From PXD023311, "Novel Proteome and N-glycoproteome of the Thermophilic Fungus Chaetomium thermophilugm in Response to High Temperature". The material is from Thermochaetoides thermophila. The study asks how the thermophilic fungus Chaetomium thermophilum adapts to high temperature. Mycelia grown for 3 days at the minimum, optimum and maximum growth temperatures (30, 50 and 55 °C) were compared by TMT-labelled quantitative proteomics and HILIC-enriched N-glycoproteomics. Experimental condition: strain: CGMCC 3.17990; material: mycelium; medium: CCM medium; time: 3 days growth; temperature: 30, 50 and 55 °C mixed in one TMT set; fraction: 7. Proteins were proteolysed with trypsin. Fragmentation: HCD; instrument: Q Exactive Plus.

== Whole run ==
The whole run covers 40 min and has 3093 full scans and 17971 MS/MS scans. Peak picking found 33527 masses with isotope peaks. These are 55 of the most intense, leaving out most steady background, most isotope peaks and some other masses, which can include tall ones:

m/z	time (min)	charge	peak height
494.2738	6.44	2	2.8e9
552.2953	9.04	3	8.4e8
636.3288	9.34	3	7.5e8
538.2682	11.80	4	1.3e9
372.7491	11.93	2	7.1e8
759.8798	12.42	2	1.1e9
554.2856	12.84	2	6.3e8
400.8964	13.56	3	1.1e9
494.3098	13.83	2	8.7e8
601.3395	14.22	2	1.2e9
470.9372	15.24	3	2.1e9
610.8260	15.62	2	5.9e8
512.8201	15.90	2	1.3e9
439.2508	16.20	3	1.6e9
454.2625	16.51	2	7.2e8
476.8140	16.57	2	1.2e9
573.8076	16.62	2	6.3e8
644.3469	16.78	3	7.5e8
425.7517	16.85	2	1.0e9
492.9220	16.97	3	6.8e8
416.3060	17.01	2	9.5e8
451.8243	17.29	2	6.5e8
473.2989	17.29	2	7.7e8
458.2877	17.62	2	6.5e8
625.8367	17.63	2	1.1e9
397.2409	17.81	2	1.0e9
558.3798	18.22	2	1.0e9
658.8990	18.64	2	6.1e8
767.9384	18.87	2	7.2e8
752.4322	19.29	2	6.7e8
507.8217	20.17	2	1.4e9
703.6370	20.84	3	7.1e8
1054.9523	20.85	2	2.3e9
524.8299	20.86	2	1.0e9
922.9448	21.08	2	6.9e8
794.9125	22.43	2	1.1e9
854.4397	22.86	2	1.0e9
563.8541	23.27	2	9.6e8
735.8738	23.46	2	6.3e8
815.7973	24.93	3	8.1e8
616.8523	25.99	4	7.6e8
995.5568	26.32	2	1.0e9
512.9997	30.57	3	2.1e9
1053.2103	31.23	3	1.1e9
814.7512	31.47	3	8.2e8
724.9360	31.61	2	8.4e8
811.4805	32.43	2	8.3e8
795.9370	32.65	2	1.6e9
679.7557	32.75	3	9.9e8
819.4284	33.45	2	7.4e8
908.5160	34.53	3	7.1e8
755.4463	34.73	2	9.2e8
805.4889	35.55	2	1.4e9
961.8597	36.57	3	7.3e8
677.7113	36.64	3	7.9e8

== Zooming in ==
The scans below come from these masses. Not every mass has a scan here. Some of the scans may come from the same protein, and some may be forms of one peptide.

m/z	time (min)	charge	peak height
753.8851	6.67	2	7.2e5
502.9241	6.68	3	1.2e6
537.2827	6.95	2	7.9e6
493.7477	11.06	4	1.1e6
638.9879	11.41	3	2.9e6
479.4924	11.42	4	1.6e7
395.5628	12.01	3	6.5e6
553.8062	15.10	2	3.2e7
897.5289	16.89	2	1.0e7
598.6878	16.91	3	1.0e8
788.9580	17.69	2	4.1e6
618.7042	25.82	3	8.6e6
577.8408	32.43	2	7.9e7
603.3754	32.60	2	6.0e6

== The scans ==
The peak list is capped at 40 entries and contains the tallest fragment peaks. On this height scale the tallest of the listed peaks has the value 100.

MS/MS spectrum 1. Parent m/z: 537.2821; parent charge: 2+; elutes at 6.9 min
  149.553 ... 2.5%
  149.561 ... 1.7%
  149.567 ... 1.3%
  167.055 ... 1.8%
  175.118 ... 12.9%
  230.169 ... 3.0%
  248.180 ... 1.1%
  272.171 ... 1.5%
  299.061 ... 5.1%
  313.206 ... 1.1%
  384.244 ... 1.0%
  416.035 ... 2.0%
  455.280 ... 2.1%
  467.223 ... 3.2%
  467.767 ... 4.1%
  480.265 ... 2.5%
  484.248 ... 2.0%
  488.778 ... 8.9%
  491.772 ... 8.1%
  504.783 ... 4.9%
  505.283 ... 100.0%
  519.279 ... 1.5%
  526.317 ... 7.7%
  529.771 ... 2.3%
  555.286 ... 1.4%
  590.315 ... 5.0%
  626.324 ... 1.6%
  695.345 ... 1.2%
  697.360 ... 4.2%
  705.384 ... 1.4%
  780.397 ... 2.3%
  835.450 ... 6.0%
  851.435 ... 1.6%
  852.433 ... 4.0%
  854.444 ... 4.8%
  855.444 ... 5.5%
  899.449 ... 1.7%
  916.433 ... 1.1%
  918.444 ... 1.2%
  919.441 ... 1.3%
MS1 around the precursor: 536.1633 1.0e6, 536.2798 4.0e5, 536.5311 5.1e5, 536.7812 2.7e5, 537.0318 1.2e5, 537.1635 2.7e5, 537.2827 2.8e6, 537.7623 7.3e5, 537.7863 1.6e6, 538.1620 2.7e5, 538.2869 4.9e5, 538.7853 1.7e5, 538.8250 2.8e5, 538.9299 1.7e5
First choice: (+229.16)-M(+15.99)AAAPPDR
Reliability: probable, 90%
Not ruled out: n/a
Matched peaks: 505.283: prec-CH4SO++ | 175.118: y1 | 526.317: b4-CH4SO | 835.450: b7-CH4SO | 590.315: b4 | 697.360: y7 | 467.223: y4-NH3 | 230.169: cleaved tag | 455.280: b3-CH4SO | 484.248: y4 | 899.449: b7 | 626.324: y6 | 519.279: b3 | 555.286: y5 | 384.244: b2-CH4SO

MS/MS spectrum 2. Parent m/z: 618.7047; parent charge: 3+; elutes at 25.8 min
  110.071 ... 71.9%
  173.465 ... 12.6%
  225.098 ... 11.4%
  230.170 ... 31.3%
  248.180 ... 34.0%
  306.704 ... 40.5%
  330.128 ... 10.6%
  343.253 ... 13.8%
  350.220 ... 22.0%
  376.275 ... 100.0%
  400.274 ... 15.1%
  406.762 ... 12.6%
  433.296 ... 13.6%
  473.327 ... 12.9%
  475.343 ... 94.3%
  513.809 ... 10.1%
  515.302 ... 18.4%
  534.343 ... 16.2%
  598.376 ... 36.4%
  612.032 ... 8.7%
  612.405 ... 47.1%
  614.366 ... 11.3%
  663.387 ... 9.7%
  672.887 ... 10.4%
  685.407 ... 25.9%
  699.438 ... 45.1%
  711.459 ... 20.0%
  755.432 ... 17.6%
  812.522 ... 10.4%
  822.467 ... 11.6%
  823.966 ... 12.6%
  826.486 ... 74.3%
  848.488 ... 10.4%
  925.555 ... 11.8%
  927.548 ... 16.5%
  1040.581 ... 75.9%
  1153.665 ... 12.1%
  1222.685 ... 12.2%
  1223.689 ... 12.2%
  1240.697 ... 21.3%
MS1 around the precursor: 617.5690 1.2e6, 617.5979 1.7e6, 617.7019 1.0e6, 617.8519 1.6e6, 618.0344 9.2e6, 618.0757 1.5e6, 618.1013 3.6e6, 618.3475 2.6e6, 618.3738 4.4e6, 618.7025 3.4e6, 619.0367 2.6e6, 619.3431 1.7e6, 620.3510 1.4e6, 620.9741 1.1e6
First choice: (+229.16)-LGPTIDVDLSHVK(+229.16) as its M+2 isotope
Reliability: secure, 99%
Not ruled out: n/a
Matched peaks: 376.275: y1 | 475.343: y2 | 1040.581: b8 | 826.486: b6 | 110.071: immonium H | 612.405: y3 | 699.438: y4 | 306.704: y3++ | 598.376: b4 | 230.170: cleaved tag | 350.220: y4++ | 1240.697: b10 | 711.459: b5 | 755.432: y12++ | 927.548: y6 | 400.274: b2 | 343.253: b1 | 406.762: y5++ | 1222.685: b10-H2O | 1223.689: b10-H2O isotope | 1153.665: b9 | 925.555: b7 | 225.098: int. SH | 330.128: int. DVD | 812.522: y5 | 513.809: y7++ | 612.032: prec-H2O+++

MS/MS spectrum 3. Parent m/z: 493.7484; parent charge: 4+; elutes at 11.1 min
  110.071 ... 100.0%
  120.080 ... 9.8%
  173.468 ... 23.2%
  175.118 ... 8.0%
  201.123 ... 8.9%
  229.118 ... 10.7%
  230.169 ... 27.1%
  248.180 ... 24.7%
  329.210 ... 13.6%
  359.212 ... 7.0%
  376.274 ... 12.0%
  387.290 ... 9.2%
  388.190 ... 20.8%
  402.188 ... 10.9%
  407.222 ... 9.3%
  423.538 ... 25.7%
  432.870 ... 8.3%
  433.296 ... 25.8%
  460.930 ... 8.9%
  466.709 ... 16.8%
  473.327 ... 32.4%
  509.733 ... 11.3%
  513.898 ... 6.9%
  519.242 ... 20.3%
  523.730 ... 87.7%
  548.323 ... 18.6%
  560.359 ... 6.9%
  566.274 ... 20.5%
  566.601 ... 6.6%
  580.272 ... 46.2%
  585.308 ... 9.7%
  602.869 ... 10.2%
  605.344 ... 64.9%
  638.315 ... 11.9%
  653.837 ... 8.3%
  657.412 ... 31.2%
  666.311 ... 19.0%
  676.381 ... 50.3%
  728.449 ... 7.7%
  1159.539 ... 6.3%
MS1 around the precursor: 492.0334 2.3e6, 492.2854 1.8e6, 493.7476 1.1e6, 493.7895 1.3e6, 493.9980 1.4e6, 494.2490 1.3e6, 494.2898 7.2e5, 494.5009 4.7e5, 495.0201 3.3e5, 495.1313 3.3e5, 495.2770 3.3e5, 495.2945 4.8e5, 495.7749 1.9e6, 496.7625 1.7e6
First choice: (+229.16)-EC(+57.02)FHENLHAGD(+57.02)K(+229.16)
Reliability: probable, 90%
Not ruled out: n/a
Matched peaks: 110.071: immonium H | 523.730: b6++ | 605.344: y3 | 676.381: y4 | 580.272: b7++ | 230.169: cleaved tag | 519.242: b2 | 666.311: b3 | 548.323: y2 | 466.709: b5++ | 376.274: y1 | 638.315: a3 | 402.188: b4++ | 120.080: immonium F | 585.308: y8++ | 407.222: y5++ | 432.870: b8+++ | 653.837: y9++ | 359.212: b1 | 1159.539: b7

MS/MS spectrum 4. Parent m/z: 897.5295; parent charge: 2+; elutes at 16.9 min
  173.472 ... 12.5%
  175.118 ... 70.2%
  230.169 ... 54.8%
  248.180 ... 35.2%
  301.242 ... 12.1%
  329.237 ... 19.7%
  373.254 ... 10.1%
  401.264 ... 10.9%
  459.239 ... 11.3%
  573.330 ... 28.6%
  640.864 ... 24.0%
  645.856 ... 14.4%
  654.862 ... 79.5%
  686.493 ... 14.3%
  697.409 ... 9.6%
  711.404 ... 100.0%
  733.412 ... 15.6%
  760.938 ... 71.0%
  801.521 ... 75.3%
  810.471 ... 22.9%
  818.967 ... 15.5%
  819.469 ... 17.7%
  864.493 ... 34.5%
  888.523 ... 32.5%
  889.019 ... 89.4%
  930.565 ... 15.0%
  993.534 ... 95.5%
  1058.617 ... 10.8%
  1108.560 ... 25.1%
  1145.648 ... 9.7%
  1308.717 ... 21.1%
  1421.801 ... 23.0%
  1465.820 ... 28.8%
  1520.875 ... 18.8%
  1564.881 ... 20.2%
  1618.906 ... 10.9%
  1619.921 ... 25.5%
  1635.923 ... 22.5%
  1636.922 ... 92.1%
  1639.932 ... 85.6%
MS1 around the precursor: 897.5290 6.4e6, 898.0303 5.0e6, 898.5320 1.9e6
First choice: (+229.16)-VK(+229.16)DEQSYIVVR
Reliability: secure, 99%
Not ruled out: n/a
Matched peaks: 711.404: b8++ | 993.534: y8 | 889.019: prec-NH3++ | 654.862: b7++ | 801.521: b3 | 760.938: b9++ | 175.118: y1 | 230.169: cleaved tag | 864.493: y7 | 888.523: prec-H2O++ | 1465.820: y10 | 573.330: b6++ | 1108.560: y9 | 1421.801: b8 | 810.471: b10++ | 1308.717: b7 | 329.237: b1 | 1520.875: b9 | 733.412: y10++ | 930.565: b4 | 645.856: b7-H2O++ | 686.493: b2 | 301.242: a1 | 1058.617: b5 | 373.254: y3 | 1145.648: b6

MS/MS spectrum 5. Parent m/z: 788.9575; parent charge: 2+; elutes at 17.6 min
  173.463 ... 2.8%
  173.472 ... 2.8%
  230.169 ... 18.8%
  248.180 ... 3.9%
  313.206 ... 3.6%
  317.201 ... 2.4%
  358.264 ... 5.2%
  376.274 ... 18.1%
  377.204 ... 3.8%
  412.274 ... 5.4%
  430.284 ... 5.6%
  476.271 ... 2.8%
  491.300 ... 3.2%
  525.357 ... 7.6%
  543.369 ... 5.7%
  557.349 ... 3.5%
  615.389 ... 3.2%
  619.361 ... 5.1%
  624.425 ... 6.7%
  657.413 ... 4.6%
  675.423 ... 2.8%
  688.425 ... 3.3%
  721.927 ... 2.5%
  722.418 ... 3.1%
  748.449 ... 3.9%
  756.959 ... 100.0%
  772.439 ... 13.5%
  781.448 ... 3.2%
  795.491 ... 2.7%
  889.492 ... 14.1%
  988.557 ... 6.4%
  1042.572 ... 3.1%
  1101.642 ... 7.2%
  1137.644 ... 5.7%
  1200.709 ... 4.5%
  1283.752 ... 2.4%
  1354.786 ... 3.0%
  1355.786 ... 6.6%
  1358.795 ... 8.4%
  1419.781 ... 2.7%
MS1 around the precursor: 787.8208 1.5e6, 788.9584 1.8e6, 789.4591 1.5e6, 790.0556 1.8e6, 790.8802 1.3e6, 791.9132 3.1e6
First choice: (+229.16)-M(+15.99)VLVGNVQDK(+229.16)
Reliability: secure, 99%
Not ruled out: n/a
Matched peaks: 756.959: prec-CH4SO++ | 230.169: cleaved tag | 376.274: y1 | 889.492: y6 | 525.357: b3-CH4SO | 1101.642: y8 | 624.425: b4-CH4SO | 988.557: y7 | 1137.644: b9-CH4SO | 412.274: b2-CH4SO | 358.264: y1-H2O | 619.361: y3 | 1200.709: y9 | 377.204: b1 | 688.425: b4 | 491.300: y2 | 476.271: b2 | 795.491: b6-CH4SO

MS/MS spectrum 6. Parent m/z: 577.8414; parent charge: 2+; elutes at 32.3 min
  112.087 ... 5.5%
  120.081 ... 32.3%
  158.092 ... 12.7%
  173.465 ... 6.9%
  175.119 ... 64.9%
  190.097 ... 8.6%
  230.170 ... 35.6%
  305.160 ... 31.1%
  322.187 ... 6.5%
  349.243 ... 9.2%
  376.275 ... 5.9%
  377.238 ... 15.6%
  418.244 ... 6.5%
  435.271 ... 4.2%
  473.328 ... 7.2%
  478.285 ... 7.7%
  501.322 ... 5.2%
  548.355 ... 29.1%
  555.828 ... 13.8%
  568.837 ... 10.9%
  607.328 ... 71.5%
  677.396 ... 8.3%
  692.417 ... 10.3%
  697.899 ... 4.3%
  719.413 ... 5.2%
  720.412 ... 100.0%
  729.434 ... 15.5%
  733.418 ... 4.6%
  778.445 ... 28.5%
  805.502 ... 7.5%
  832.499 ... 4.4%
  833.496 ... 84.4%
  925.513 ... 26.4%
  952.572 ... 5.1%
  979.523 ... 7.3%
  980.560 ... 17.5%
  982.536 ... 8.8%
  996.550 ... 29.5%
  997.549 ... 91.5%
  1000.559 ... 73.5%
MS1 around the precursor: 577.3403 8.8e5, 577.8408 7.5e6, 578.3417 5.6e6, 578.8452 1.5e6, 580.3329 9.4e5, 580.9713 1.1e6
First choice: (+229.16)-FTELLFR
Reliability: secure, 99%
Not ruled out: n/a
Matched peaks: 720.412: b4 | 833.496: b5 | 607.328: b3 | 175.119: y1 | 230.170: cleaved tag | 120.081: immonium F | 305.160: y2-NH3 | 548.355: y4 | 778.445: y6 | 980.560: b6 | 377.238: b1 | 158.092: y1-NH3 | 568.837: prec-H2O++ | 692.417: a4 | 349.243: a1 | 677.396: y5 | 478.285: b2 | 805.502: a5 | 418.244: y3-NH3 | 322.187: y2 | 112.087: immonium R-NH3 | 952.572: a6 | 435.271: y3

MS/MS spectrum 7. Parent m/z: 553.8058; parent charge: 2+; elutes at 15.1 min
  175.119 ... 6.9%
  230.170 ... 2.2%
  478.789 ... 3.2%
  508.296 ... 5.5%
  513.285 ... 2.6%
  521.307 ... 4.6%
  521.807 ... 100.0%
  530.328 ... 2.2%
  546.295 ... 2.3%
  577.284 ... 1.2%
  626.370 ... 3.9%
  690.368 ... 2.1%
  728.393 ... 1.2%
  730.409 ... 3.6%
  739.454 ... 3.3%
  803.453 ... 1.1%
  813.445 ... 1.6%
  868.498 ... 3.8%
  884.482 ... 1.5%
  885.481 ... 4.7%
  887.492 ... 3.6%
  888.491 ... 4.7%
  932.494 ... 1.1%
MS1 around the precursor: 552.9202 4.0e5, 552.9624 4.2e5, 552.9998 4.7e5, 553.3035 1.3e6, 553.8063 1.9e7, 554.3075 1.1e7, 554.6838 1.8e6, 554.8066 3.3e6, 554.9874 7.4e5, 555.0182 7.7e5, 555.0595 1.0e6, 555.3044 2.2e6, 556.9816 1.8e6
First choice: (+229.16)-M(+15.99)AELLER
Reliability: probable, 90%
Not ruled out: n/a
Matched peaks: 521.807: prec-CH4SO++ | 175.119: y1 | 626.370: b4-CH4SO | 868.498: b6-CH4SO | 730.409: y6 | 739.454: b5-CH4SO | 513.285: b3-CH4SO | 530.328: y4 | 230.170: cleaved tag | 690.368: b4 | 577.284: b3 | 932.494: b6 | 803.453: b5

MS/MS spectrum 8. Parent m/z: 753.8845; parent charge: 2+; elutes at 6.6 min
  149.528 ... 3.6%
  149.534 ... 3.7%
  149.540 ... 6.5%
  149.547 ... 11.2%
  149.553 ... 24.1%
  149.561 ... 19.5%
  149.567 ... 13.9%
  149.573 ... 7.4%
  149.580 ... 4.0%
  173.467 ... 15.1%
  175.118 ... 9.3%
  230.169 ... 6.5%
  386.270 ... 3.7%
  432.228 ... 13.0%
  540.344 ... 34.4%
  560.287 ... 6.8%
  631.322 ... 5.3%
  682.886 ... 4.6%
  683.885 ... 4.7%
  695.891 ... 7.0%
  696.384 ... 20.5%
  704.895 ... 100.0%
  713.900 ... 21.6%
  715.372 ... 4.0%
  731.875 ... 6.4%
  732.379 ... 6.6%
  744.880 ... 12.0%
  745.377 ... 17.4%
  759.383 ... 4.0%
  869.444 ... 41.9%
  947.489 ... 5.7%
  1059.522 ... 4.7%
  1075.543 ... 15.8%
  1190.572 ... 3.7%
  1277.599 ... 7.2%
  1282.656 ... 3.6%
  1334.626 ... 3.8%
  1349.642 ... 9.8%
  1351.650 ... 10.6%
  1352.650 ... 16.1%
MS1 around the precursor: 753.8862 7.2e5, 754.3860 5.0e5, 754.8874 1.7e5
First choice: (+229.16)-SDQAQQTATATR
Reliability: secure, 99%
Not ruled out: n/a
Matched peaks: 745.377: prec-NH3++ | 1075.543: y10 | 432.228: b2 | 744.880: prec-H2O++ | 175.118: y1 | 560.287: b3 | 230.169: cleaved tag | 947.489: y9 | 631.322: b4 | 1059.522: b8 | 759.383: b5 | 1190.572: y11

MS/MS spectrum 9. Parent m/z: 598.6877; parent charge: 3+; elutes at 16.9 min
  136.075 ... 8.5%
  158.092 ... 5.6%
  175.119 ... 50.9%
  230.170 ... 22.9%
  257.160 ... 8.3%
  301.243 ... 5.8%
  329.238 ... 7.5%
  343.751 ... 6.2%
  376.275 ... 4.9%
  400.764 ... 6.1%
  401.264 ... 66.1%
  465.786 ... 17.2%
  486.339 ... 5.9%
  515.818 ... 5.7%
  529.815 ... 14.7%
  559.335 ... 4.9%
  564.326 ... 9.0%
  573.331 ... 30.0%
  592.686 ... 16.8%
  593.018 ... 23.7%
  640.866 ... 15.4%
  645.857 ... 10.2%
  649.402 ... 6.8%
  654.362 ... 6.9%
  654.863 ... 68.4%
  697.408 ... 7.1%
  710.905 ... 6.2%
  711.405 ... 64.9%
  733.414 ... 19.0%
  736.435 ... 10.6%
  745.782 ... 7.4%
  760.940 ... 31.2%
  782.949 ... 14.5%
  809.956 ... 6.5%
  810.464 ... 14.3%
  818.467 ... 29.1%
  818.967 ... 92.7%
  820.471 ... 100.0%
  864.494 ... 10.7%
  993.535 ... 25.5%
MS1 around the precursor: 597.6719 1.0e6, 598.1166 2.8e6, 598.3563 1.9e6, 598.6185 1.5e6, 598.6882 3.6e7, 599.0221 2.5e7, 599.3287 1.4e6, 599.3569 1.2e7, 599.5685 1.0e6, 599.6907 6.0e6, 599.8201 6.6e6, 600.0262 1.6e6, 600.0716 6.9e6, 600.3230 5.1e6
The same neutral mass as scan 4, at another charge and at about the same time. The peaks in common include that scan's b6++, b7++, b8++, b9++, y1, y7, y8 and y10++.
First choice: (+229.16)-VK(+229.16)DEQSYIVVR
Reliability: secure, 99%
Not ruled out: n/a
Matched peaks: 654.863: b7++ | 401.264: b3++ | 711.405: b8++ | 175.119: y1 | 760.940: b9++ | 573.331: b6++ | 993.535: y8 | 593.018: prec-NH3+++ | 230.170: cleaved tag | 733.414: y10++ | 465.786: b4++ | 592.686: prec-H2O+++ | 529.815: b5++ | 864.494: y7 | 736.435: y6 | 645.857: b7-H2O++ | 564.326: b6-H2O++ | 136.075: immonium Y | 257.160: y2-NH3 | 329.238: b1 | 649.402: y5 | 343.751: b2++ | 486.339: y4 | 301.243: a1 | 158.092: y1-NH3

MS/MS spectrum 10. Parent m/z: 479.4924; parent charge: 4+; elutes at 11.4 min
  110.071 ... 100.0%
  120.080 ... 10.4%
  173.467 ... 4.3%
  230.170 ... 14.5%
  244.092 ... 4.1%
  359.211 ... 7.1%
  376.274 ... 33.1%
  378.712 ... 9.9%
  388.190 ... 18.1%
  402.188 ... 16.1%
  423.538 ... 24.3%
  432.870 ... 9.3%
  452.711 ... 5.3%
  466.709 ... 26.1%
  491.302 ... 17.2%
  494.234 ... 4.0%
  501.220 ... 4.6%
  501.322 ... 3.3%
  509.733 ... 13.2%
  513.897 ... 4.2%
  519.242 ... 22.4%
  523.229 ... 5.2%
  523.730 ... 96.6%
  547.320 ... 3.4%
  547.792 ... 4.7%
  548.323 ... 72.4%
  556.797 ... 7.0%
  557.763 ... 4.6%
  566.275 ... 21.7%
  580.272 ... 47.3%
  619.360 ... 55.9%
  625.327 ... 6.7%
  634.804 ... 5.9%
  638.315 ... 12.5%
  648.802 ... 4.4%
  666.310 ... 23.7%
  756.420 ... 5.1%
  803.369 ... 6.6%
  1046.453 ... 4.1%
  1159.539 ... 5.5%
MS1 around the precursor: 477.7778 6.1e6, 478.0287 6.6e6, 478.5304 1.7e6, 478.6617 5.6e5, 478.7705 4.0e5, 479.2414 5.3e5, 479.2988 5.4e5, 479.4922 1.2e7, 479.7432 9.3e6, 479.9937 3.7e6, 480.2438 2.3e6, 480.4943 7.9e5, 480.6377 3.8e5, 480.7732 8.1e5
Against scan 3, the neutral mass is about 57.02 Da lighter. The peaks in common include that scan's b3, b4++, b5++, b6++, b7, b7++, b8+++ and y1. Shifted by that mass, divided by the ion's charge: scan 3's y2 to 491.302, y3 to 548.323, y4 to 619.360, y5++ to 378.712, y8++ to 556.797.
First choice: (+229.16)-EC(+57.02)FHENLHAGDK(+229.16)
Reliability: secure, 99%
Not ruled out: n/a
Matched peaks: 110.071: immonium H | 523.730: b6++ | 548.323: y3 | 619.360: y4 | 580.272: b7++ | 376.274: y1 | 466.709: b5++ | 666.310: b3 | 519.242: b2 | 491.302: y2 | 402.188: b4++ | 230.170: cleaved tag | 638.315: a3 | 120.080: immonium F | 378.712: y5++ | 432.870: b8+++ | 359.211: b1 | 556.797: y8++ | 625.327: y9++ | 803.369: b4 | 1159.539: b7 | 756.420: y5 | 547.792: y8-H2O++ | 648.802: b8++ | 513.897: b11+++ | 1046.453: b6 | 244.092: int. EN | 494.234: int. HENL

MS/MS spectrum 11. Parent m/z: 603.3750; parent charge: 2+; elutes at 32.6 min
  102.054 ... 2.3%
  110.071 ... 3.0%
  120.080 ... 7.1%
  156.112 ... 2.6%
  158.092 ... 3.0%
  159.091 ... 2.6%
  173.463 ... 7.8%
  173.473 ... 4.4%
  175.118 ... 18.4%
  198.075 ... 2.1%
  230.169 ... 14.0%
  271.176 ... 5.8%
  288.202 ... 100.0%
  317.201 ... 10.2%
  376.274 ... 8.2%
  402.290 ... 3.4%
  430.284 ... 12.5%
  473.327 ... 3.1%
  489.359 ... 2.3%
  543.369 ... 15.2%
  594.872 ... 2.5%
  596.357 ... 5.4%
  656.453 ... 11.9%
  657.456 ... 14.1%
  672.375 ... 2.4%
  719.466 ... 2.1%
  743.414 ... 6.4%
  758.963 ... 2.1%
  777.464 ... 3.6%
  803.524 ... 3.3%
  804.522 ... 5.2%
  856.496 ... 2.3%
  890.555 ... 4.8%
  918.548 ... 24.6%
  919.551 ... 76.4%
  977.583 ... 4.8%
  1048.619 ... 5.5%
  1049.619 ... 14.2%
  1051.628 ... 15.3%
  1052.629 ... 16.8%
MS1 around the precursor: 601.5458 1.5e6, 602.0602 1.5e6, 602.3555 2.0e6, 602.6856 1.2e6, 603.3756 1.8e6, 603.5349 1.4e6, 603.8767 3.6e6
First choice: (+229.16)-SIILFDLR
Reliability: secure, 99%
Not ruled out: n/a
Matched peaks: 288.202: y2 | 918.548: b6 | 175.118: y1 | 543.369: b3 | 230.169: cleaved tag | 430.284: b2 | 656.453: b4 | 317.201: b1 | 120.080: immonium F | 271.176: y2-NH3 | 890.555: a6 | 402.290: a2 | 803.524: b5 | 158.092: y1-NH3
Further peaks fit a co-eluting peptide: (+229.16)-ALEEALEEVGYK(+229.16)/3 at m/z 603.67, with 376.274: y1 | 596.357: y3 | 672.375: b4 | 743.414: b5 | 856.496: b6

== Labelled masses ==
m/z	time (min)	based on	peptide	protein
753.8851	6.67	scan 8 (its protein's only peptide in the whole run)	(+229.16)-SDQAQQTATATR	NIMA interactive protein (G0SDB7) (rests on one peptide)
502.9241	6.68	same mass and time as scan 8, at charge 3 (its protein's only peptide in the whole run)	(+229.16)-SDQAQQTATATR	NIMA interactive protein (G0SDB7) (rests on one peptide)
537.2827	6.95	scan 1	(+229.16)-M(+15.99)AAAPPDR	Putative calcium ion binding protein (G0S0F1)
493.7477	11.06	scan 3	(+229.16)-EC(+57.02)FHENLHAGD(+57.02)K(+229.16)	GOLD domain-containing protein (G0SCQ4)
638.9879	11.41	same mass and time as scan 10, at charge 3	(+229.16)-EC(+57.02)FHENLHAGDK(+229.16)	GOLD domain-containing protein (G0SCQ4)
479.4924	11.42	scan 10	(+229.16)-EC(+57.02)FHENLHAGDK(+229.16)	GOLD domain-containing protein (G0SCQ4)
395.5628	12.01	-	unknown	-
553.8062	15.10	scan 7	(+229.16)-M(+15.99)AELLER	GOLD domain-containing protein (G0SCQ4)
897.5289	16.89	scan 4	(+229.16)-VK(+229.16)DEQSYIVVR	GOLD domain-containing protein (G0SCQ4)
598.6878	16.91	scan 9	(+229.16)-VK(+229.16)DEQSYIVVR	GOLD domain-containing protein (G0SCQ4)
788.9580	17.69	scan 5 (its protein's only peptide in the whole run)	(+229.16)-M(+15.99)VLVGNVQDK(+229.16)	ribose-phosphate diphosphokinase (G0S6S9) (rests on one peptide)
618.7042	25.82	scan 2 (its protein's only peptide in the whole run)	(+229.16)-LGPTIDVDLSHVK(+229.16) as its M+2 isotope	GTP-binding protein (G0SH91) (rests on one peptide)
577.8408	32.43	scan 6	(+229.16)-FTELLFR	Putative calcium ion binding protein (G0S0F1)
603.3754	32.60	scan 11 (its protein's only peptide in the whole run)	(+229.16)-SIILFDLR	DDB1- and CUL4-associated factor 13 (G0RY94) (rests on one peptide)

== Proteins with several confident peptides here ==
- Scans 1 and 6: 2 peptides of Putative calcium ion binding protein (CTHT_0009800, G0S0F1, Chaetomium thermophilum). These scans cover residues 83-90 and 235-241 of its 297 residues.
- Scans 3, 4, 7, 9 and 10: 3 peptides of GOLD domain-containing protein (CTHT_0058050, G0SCQ4, Chaetomium thermophilum). These scans cover residues 30-41 and 137-154 of its 201 residues.